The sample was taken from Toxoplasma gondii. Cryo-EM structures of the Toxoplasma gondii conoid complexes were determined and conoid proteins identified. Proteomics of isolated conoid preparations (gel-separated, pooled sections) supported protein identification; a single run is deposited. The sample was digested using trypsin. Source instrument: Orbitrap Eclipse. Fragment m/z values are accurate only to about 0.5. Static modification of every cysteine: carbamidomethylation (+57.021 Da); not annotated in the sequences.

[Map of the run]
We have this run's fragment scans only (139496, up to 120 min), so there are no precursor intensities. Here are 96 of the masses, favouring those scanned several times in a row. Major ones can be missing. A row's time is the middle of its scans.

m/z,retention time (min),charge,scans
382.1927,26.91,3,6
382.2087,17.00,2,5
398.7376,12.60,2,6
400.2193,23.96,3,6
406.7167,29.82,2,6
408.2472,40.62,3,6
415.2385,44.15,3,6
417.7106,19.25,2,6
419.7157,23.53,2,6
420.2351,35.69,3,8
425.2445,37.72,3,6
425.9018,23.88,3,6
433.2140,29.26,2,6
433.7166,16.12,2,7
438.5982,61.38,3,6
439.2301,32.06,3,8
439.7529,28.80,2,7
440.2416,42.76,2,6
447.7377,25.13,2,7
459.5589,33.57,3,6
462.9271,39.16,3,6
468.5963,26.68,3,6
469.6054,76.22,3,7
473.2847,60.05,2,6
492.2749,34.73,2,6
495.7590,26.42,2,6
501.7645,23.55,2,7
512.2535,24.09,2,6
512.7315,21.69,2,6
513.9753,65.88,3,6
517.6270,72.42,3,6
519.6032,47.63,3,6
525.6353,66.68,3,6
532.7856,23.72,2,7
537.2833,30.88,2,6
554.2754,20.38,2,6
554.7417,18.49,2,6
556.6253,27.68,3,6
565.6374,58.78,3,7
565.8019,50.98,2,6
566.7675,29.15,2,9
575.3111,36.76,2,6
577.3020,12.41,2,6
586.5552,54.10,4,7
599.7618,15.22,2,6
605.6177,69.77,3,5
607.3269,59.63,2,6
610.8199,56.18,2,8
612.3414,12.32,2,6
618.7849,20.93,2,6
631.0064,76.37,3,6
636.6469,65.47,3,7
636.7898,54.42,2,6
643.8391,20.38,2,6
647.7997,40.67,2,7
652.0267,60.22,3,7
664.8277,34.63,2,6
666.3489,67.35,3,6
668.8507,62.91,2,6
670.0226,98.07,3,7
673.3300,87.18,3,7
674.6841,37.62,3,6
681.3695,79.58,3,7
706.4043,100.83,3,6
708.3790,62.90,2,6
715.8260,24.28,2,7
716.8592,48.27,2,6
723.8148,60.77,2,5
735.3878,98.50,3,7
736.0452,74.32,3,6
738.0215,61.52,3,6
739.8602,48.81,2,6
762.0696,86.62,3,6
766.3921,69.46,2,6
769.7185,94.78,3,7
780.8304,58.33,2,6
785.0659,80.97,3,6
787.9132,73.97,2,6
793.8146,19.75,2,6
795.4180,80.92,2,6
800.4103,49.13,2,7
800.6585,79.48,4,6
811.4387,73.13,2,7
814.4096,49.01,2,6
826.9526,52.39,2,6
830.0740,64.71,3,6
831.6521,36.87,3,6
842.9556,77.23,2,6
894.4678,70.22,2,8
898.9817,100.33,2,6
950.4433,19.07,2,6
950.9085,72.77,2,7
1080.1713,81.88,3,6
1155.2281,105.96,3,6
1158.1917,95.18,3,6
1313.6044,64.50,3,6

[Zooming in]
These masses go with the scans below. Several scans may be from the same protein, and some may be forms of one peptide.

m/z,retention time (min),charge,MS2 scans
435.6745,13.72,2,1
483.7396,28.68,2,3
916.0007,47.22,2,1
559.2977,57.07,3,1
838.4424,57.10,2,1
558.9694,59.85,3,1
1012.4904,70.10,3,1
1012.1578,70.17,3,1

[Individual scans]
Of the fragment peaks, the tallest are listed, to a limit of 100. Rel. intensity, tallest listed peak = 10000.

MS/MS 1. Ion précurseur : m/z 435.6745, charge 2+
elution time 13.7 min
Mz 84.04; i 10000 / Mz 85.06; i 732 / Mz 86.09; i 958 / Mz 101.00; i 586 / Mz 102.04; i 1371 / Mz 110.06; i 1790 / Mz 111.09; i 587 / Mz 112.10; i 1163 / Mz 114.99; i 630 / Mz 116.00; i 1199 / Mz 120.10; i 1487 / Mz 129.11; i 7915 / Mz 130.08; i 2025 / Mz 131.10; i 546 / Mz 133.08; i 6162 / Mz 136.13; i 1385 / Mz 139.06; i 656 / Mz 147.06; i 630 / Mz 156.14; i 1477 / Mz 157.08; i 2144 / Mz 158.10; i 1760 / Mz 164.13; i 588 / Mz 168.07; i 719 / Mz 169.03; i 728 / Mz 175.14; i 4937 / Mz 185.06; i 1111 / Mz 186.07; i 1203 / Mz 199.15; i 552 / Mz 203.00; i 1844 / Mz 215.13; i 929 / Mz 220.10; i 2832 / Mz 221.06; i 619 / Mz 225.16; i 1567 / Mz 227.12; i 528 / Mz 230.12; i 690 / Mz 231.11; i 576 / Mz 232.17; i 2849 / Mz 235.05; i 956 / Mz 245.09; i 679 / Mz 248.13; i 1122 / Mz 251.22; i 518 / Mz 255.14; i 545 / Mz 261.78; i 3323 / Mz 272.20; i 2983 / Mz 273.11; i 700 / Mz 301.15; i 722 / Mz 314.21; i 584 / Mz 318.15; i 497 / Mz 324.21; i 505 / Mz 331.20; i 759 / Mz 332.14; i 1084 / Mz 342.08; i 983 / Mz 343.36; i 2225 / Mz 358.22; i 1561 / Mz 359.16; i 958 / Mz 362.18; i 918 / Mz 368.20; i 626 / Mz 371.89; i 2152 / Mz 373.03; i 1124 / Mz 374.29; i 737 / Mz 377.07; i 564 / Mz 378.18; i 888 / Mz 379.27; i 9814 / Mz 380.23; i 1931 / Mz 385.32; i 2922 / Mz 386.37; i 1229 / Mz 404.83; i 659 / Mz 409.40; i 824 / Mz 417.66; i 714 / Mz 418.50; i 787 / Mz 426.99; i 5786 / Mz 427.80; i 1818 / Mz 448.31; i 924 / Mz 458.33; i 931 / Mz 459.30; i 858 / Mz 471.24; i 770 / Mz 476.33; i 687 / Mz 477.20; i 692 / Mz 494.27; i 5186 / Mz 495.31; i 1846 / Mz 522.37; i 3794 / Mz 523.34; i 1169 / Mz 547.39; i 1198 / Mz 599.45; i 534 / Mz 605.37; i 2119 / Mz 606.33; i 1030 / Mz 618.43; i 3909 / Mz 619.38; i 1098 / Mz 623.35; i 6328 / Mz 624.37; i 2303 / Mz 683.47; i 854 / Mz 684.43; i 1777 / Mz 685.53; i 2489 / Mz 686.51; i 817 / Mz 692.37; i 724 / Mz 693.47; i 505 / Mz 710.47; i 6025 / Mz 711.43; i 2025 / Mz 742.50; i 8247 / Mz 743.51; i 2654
Sequences that fit: {"CSEDFGR": "99%"}
From: Rhoptry protein ROP13 (ROP13, A0A125YIL1)
Fragment matches:
y1 +R: 175.14
y2 +G: 232.17
y3 +F: 379.27
y4 +D: 494.27
y5 +E: 623.35
y6 +S: 710.47
b2 +CS: 248.13
b3 +E: 377.07
y2-NH3: 215.13
y3-NH3: 362.18
y4-H2O: 476.33
y4-NH3: 477.20
y6-H2O: 692.37
b2-H2O: 230.12
a1: 133.08
a2: 220.10
p-H2O++: 426.99
immonium F: 120.10
y3 isotope: 380.23
y4 isotope: 495.31
y5 isotope: 624.37
y6 isotope: 711.43

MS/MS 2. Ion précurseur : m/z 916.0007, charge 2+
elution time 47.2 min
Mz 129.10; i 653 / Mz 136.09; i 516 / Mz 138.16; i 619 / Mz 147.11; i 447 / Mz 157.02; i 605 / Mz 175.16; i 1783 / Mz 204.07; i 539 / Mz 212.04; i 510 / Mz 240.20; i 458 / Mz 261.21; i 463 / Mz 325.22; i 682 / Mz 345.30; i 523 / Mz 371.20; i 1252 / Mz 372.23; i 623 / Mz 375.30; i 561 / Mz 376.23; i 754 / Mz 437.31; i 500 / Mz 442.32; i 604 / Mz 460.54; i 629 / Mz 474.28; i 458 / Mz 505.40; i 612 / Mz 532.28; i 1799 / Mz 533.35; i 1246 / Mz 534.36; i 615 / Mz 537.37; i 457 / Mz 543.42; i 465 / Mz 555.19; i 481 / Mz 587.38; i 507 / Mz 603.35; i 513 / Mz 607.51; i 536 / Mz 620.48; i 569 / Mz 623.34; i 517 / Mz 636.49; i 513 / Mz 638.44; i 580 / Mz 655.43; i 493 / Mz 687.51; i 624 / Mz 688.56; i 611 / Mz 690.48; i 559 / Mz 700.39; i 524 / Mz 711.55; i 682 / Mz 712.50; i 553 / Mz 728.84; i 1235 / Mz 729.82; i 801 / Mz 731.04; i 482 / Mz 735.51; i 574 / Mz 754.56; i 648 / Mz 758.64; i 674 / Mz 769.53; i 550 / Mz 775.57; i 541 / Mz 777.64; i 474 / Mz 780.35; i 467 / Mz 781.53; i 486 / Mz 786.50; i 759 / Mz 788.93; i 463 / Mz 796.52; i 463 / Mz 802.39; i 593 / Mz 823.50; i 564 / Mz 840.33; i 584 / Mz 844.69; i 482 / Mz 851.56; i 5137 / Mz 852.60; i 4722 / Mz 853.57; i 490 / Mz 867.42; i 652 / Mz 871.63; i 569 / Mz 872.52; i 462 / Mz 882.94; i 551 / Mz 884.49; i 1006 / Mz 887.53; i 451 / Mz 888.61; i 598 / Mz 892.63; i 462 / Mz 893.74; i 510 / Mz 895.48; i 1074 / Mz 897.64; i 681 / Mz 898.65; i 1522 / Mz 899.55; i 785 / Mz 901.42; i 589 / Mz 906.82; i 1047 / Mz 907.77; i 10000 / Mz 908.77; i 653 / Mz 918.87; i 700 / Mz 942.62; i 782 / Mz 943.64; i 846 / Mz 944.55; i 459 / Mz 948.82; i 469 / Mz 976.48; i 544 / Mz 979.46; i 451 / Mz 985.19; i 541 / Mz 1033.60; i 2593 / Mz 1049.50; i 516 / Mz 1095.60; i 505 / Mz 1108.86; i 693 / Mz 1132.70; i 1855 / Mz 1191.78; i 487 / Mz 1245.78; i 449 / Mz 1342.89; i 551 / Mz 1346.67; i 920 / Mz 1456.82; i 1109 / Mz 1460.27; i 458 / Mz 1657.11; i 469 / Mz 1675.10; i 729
Sequences that fit: {"RQAANVAAQVVYANSLR": "99%"}
From: Rhoptry protein ROP13 (ROP13, A0A125YIL1)
Fragment matches:
y1 +R: 175.16
y3 +SL: 375.30
y11: 1191.78
y16: 1675.10
b7: 711.55
b11: 1108.86
b13 +YA: 1342.89
b14 +N: 1456.82
b14++: 728.84
y5-NH3: 543.42
b6-NH3: 623.34
b9-H2O: 892.63
a1: 129.10
a8: 754.56
p-H2O++: 906.82
immonium Y: 136.09

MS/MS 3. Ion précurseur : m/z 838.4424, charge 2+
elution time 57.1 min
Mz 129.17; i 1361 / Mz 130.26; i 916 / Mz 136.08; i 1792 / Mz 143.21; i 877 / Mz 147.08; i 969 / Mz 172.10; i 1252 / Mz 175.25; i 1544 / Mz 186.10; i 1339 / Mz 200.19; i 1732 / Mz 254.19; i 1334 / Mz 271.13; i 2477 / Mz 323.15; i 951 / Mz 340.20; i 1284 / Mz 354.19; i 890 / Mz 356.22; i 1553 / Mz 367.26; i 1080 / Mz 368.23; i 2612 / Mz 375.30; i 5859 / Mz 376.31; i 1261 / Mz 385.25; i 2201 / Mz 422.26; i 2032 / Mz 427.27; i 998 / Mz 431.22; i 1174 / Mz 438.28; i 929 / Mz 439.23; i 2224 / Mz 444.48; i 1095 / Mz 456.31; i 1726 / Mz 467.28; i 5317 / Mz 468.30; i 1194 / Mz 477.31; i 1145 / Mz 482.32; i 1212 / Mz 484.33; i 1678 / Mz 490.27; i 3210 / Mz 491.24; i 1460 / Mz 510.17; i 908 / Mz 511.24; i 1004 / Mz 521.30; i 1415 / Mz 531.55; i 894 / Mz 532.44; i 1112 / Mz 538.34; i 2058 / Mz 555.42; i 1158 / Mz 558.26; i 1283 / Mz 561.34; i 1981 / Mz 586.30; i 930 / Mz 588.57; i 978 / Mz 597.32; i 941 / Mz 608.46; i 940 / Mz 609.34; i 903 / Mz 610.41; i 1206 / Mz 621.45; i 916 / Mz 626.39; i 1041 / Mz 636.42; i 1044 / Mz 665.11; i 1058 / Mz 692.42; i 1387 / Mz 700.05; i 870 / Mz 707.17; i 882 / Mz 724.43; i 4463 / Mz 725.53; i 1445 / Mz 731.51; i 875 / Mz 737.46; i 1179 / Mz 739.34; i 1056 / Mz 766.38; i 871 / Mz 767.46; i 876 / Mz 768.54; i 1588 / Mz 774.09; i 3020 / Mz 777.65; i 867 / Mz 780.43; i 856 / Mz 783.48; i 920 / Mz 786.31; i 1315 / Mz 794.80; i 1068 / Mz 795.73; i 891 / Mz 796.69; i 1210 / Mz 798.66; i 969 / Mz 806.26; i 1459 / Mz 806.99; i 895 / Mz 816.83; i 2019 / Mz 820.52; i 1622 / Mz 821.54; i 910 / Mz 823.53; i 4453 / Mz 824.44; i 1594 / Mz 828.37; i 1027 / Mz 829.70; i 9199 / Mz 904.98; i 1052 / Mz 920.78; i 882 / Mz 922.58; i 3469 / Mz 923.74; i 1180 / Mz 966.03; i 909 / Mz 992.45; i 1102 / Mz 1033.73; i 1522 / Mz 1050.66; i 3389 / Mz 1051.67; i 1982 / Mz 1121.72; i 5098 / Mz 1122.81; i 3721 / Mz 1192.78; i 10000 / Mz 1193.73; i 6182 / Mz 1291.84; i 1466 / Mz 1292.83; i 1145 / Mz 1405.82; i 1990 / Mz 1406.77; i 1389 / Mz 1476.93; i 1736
Sequences that fit: {"QAANVAAQVVYAN(+0.98)SLR": "98%"}
From: Rhoptry protein ROP13 (ROP13, A0A125YIL1)
Fragment matches:
y1 +R: 175.25
y3 +SL: 375.30
y4 +N(+0.98): 490.27
y5 +A: 561.34
y6 +Y: 724.43
y7 +V: 823.53
y8 +V: 922.58
y9 +Q: 1050.66
y10 +A: 1121.72
y11 +A: 1192.78
y12 +V: 1291.84
y13 +N: 1405.82
y14 +A: 1476.93
b2 +QA: 200.19
b3 +A: 271.13
b4 +N: 385.25
b5 +V: 484.33
b6 +A: 555.42
b7 +A: 626.39
b3-NH3: 254.19
b4-H2O: 367.26
b4-NH3: 368.23
b5-NH3: 467.28
b6-NH3: 538.34
b7-H2O: 608.46
b8-NH3: 737.46
a2: 172.10
a5: 456.31
p-H2O++: 829.70
immonium Y: 136.08
y3 isotope: 376.31
b5-NH3 isotope: 468.30
y6 isotope: 725.53
y7 isotope: 824.44
y8 isotope: 923.74
y9 isotope: 1051.67
y10 isotope: 1122.81
y11 isotope: 1193.73
y12 isotope: 1292.83
y13 isotope: 1406.77

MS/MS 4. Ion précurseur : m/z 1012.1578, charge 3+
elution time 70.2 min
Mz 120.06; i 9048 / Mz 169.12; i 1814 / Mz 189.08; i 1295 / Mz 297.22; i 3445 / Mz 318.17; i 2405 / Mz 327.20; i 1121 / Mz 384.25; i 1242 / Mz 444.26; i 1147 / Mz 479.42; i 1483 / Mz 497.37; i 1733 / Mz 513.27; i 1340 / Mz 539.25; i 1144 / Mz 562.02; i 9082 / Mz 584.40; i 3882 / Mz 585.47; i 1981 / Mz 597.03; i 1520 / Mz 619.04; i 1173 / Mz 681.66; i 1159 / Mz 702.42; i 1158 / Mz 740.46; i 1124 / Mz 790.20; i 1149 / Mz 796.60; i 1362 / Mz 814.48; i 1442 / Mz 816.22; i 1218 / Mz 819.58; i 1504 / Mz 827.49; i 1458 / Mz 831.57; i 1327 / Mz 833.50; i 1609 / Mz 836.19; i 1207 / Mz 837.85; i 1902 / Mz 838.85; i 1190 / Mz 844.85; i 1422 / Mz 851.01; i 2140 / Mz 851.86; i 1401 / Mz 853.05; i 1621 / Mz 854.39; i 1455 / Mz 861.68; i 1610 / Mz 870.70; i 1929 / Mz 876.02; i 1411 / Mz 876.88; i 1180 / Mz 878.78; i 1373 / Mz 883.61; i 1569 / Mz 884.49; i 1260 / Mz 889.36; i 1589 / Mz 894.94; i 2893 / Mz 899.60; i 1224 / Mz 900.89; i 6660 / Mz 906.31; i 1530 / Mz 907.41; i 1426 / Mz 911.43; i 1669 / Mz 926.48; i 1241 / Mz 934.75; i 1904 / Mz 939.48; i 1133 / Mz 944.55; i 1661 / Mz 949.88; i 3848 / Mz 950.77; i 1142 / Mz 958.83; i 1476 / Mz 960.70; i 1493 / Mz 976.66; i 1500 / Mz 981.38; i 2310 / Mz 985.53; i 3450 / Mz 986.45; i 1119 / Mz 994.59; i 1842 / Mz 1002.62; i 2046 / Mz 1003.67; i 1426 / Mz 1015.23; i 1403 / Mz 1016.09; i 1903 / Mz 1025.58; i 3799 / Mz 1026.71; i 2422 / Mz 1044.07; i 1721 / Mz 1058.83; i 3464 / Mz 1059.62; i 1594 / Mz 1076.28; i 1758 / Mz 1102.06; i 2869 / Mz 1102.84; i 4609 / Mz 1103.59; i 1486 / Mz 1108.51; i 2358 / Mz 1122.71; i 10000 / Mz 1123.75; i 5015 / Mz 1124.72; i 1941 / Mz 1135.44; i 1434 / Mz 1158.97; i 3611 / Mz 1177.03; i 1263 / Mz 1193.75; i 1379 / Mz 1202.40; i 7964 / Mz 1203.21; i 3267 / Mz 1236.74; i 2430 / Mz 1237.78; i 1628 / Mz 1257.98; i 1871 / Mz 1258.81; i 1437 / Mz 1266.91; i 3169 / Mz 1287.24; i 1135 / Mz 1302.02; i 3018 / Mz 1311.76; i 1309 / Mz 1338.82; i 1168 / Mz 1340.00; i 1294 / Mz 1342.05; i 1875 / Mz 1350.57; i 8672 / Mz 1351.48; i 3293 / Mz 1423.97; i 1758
Sequences that fit: {"STFPAQSLSFTEGTNETNPPTSRPPGWK": "99%"}
From: Rhoptry protein ROP13 (ROP13, A0A125YIL1)
Fragment matches:
y5: 584.40
y6 +R: 740.46
y7 +S: 827.49
y9 +PT: 1025.58
y10 +P: 1122.71
y11 +N: 1236.74
y11++: 619.04
y17++: 934.75
y19++ +FT: 1058.83
y20++ +S: 1102.06
y21++ +L: 1158.97
y22++ +S: 1202.40
y24++ +AQ: 1302.02
y25++ +P: 1350.57
y25+++: 900.89
y26++ +F: 1423.97
y26+++: 949.88
b2 +ST: 189.08
b3-H2O: 318.17
b7-NH3: 702.42
b8-H2O: 814.48
immonium F: 120.06
y5 isotope: 585.47
y9 isotope: 1026.71
y10 isotope: 1123.75
y11 isotope: 1237.78

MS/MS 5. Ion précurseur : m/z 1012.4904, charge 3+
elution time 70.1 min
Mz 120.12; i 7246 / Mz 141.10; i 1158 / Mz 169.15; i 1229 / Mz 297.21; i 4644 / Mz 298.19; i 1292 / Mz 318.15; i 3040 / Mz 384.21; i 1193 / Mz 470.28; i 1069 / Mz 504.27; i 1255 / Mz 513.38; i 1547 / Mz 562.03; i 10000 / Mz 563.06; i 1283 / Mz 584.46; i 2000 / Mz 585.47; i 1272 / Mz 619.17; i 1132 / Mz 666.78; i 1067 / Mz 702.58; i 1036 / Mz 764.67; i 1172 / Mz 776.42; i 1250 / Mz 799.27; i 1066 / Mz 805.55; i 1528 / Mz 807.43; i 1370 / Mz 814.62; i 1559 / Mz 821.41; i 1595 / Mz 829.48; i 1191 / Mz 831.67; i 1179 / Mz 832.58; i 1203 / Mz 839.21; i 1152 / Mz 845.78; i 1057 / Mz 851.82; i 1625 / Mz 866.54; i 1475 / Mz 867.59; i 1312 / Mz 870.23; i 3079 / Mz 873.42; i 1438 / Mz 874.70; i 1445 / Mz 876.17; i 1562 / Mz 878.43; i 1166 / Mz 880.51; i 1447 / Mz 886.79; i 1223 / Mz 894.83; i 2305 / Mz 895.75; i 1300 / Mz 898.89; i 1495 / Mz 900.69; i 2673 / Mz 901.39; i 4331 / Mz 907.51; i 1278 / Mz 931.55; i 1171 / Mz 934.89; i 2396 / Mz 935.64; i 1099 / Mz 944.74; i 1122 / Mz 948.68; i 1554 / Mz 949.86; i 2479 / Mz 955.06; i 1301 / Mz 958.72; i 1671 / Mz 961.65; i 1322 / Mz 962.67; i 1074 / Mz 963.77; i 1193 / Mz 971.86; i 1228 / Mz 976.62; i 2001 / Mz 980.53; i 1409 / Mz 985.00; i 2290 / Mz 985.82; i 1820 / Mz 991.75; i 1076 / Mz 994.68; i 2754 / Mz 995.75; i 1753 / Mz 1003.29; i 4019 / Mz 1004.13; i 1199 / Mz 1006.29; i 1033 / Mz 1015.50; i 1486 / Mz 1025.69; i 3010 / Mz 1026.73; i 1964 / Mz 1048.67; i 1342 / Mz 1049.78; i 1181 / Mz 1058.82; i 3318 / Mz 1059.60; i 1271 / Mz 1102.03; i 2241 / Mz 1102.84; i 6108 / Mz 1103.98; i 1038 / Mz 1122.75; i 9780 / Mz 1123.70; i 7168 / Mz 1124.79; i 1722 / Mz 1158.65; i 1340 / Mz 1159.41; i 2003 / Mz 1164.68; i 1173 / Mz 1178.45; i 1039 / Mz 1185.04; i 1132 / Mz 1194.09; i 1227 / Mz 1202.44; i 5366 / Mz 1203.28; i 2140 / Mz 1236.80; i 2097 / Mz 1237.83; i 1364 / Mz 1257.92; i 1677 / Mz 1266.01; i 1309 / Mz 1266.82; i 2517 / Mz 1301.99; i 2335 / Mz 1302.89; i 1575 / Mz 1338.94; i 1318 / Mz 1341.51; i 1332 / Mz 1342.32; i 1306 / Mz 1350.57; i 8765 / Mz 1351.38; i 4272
Sequences that fit: {"STFPAQSLSFTEGTNETNPPTSRPPGWK at M+1": "80%", "STFPAQSLSFTEGTNETN(+0.98)PPTSRPPGWK": "15%"}
From: Rhoptry protein ROP13 (ROP13, A0A125YIL1)
Fragment matches for the leading candidate:
y5: 584.46
y9: 1025.69
y10 +P: 1122.75
y10++: 562.03
y11 +N: 1236.80
y16++: 870.23
y18++ +TE: 985.00
y19++ +F: 1058.82
y20++ +S: 1102.03
y21++ +L: 1158.65
y22++ +S: 1202.44
y24++ +AQ: 1301.99
y25++ +P: 1350.57
b5: 504.27
y4-NH3: 470.28
b3-H2O: 318.15
b9-H2O: 901.39
b8 or y15-H2O++: 832.58
p-H2O+++: 1006.29
immonium F: 120.12
y9 isotope: 1026.73
y10 isotope: 1123.70
y11 isotope: 1237.83

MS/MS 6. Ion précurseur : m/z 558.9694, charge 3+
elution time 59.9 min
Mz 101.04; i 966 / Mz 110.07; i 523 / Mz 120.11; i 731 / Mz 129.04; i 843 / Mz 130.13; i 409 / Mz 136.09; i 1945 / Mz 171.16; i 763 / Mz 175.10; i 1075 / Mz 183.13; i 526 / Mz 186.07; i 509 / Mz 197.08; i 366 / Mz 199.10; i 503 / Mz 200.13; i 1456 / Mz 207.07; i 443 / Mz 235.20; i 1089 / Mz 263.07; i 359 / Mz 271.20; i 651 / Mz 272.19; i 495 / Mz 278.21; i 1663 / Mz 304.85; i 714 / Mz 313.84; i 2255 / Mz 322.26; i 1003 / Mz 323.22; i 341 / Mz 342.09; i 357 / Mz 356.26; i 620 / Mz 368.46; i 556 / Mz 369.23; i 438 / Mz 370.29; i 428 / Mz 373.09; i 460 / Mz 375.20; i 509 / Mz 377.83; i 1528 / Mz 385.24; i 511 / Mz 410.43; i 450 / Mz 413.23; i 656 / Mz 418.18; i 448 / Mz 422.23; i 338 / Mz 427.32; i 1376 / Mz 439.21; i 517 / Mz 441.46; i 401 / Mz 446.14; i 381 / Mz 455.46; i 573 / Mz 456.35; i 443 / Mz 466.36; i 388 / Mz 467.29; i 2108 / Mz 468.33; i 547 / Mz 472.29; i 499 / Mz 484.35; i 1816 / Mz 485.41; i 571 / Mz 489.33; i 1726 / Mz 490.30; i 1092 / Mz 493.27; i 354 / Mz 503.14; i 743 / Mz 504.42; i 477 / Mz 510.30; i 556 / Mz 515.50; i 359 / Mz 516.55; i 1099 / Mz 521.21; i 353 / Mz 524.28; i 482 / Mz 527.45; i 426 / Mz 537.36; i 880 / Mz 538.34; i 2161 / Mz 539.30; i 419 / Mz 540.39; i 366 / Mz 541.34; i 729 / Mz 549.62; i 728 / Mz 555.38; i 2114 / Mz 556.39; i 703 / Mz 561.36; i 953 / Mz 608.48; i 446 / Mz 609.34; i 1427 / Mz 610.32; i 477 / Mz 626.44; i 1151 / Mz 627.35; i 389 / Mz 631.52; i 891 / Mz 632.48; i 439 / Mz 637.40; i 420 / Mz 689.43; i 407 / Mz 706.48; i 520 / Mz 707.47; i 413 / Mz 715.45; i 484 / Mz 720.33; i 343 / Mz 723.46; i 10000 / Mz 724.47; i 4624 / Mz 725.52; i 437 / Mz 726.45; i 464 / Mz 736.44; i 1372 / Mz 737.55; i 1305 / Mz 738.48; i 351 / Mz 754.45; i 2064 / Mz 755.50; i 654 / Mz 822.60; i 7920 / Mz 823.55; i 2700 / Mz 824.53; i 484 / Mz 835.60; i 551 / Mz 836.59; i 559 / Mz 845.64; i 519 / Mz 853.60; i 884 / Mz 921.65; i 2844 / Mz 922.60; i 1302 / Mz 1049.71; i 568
Relative to scan 3, this peptide measures about 0.98 Da lighter. Recurring here: that scan's b2, b3, b4, b5, b6, b7 and y1.
Sequences that fit: {"QAANVAAQVVYANSLR": "99%"}
From: Rhoptry protein ROP13 (ROP13, A0A125YIL1)
Fragment matches:
y1 +R: 175.10
y4 +NSL: 489.33
y6 +YA: 723.46
y7 +V: 822.60
y8 +V: 921.65
y9 +Q: 1049.71
b2 +QA: 200.13
b3 +A: 271.20
b4 +N: 385.24
b5 +V: 484.35
b6 +A: 555.38
b6++: 278.21
b7 +A: 626.44
b7++: 313.84
b8 +Q: 754.45
b8++: 377.83
b9 +V: 853.60
b9++: 427.32
y4-NH3: 472.29
y6-NH3: 706.48
y9-H2O++: 516.55
b2-NH3: 183.13
b5-H2O: 466.36
b5-NH3: 467.29
b6-H2O: 537.36
b6-NH3: 538.34
b7-NH3: 609.34
b8-H2O: 736.44
immonium Y: 136.09
b5-NH3 isotope: 468.33
b5 isotope: 485.41
b6-NH3 isotope: 539.30
b6 isotope: 556.39
b7-NH3 isotope: 610.32
b7 isotope: 627.35
y6 isotope: 724.47
b8 isotope: 755.50
y7 isotope: 823.55
y8 isotope: 922.60

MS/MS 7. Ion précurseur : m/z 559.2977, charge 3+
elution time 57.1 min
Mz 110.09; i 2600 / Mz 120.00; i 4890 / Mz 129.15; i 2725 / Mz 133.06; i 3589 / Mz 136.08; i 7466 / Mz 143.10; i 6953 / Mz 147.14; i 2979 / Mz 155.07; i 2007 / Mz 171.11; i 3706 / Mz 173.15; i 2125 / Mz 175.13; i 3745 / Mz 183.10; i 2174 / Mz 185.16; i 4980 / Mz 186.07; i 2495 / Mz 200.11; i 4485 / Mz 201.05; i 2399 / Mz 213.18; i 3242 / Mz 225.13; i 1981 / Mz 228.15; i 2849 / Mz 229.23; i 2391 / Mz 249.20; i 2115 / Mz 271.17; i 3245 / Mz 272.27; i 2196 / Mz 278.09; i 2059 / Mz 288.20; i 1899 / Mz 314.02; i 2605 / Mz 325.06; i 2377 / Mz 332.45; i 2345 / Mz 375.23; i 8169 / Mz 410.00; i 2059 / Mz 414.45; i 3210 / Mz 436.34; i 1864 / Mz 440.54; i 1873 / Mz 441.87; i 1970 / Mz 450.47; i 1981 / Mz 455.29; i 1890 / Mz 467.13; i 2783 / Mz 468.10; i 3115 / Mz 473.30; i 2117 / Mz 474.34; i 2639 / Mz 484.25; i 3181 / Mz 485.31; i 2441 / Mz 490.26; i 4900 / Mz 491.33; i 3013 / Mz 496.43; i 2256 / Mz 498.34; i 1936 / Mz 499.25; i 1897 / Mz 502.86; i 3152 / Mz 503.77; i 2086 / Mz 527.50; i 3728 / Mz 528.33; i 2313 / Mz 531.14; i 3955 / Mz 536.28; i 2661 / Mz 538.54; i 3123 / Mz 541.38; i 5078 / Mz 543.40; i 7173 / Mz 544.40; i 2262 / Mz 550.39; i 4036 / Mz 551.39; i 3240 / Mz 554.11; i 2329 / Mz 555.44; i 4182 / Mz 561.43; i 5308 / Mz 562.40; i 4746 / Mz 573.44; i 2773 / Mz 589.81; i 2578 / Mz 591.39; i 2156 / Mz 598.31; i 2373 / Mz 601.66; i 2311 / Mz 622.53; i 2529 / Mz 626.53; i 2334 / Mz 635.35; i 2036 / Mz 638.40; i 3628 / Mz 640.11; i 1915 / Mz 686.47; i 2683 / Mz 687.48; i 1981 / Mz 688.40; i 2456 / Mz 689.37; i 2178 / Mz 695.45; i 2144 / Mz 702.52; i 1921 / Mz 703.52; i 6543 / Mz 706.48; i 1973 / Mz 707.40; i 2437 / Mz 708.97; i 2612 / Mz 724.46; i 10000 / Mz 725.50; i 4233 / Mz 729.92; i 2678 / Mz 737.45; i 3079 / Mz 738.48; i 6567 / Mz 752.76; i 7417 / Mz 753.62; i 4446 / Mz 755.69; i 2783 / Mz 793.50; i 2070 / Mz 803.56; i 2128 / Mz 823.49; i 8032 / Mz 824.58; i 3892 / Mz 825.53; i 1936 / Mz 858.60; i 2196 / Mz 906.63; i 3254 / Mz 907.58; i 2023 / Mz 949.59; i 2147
Same neutral mass as scan 3, in a different charge state and at about the same time. The peaks in common include scan 3's b3, b5, b6, y1, y3, y4, y6 and y7.
Sequences that fit: {"QAANVAAQVVYAN(+0.98)SLR": "99%"}
From: Rhoptry protein ROP13 (ROP13, A0A125YIL1)
Fragment matches:
y1 +R: 175.13
y2 +L: 288.20
y3 +S: 375.23
y4 +N(+0.98): 490.26
y6 +YA: 724.46
y7 +V: 823.49
y13++: 703.52
b2 +QA: 200.11
b3 +A: 271.17
b5 +NV: 484.25
b6 +A: 555.44
y4-NH3: 473.30
y6-NH3: 707.40
b2-NH3: 183.10
y10++ or y5: 561.43
immonium Y: 136.08
y6 isotope: 725.50
y7 isotope: 824.58

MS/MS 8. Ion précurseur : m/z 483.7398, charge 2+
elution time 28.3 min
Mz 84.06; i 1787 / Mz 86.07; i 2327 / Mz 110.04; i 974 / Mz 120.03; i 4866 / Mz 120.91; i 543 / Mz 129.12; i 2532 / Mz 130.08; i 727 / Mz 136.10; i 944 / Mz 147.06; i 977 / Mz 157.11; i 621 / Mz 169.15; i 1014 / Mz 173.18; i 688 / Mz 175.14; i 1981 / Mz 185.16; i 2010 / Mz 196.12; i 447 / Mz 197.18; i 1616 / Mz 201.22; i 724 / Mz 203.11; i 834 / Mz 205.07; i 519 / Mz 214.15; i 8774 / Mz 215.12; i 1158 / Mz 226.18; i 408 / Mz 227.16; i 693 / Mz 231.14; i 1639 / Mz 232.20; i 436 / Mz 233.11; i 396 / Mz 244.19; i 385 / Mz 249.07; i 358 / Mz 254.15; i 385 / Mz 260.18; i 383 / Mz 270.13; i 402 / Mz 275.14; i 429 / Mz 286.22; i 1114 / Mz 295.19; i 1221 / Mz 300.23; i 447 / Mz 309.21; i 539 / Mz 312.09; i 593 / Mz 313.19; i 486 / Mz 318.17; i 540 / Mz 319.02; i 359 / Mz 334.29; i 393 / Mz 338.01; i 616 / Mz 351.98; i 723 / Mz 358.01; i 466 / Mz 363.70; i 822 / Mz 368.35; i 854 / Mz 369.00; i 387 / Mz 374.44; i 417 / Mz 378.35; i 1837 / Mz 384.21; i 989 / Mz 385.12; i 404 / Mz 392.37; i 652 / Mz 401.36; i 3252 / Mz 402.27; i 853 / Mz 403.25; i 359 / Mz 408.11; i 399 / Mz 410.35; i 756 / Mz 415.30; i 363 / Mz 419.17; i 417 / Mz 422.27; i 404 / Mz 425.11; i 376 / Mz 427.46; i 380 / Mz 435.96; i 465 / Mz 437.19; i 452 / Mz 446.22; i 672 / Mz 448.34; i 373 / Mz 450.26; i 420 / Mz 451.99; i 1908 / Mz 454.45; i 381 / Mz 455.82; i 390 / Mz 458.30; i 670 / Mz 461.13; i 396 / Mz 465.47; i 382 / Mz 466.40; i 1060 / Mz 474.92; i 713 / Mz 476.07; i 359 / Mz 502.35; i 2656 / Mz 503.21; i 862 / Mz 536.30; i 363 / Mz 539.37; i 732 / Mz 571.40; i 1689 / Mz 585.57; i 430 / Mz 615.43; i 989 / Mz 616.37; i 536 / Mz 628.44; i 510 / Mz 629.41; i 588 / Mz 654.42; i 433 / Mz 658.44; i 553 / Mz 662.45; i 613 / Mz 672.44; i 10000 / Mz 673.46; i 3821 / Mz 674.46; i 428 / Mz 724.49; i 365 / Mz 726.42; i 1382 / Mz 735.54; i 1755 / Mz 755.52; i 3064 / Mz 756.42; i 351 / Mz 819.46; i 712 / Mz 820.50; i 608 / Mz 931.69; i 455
Sequences that fit: {"FM(+15.99)GLTPER": "99%"}
From: Rhoptry protein ROP13 (ROP13, A0A125YIL1)
Fragment matches:
y1 +R: 175.14
y3 +PE: 401.36
y4 +T: 502.35
y5 +L: 615.43
y6 +G: 672.44
y7 +M(+15.99): 819.46
b2 +FM(+15.99): 295.19
y2-H2O: 286.22
y3-NH3: 384.21
y6-H2O: 654.42
b3-H2O: 334.29
immonium L/I: 86.07
y3 isotope: 402.27
y4 isotope: 503.21
y6 isotope: 673.46

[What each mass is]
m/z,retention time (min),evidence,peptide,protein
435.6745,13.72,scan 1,CSEDFGR,ROP13
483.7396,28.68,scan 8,FM(+15.99)GLTPER,ROP13
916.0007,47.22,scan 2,RQAANVAAQVVYANSLR,ROP13
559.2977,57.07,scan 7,QAANVAAQVVYAN(+0.98)SLR,ROP13
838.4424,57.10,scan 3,QAANVAAQVVYAN(+0.98)SLR,ROP13
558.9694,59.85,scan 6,QAANVAAQVVYANSLR,ROP13
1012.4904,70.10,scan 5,STFPAQSLSFTEGTNETNPPTSRPPGWK at M+1 (uncertain),ROP13
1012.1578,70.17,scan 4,STFPAQSLSFTEGTNETNPPTSRPPGWK,ROP13

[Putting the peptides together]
- Scans 1, 2, 3, 4, 5, 6, 7 and 8: 5 peptides of Rhoptry protein ROP13 (ROP13, A0A125YIL1). These scans cover residues 55-82, 257-263, 282-289 and 382-398 of its 400 residues.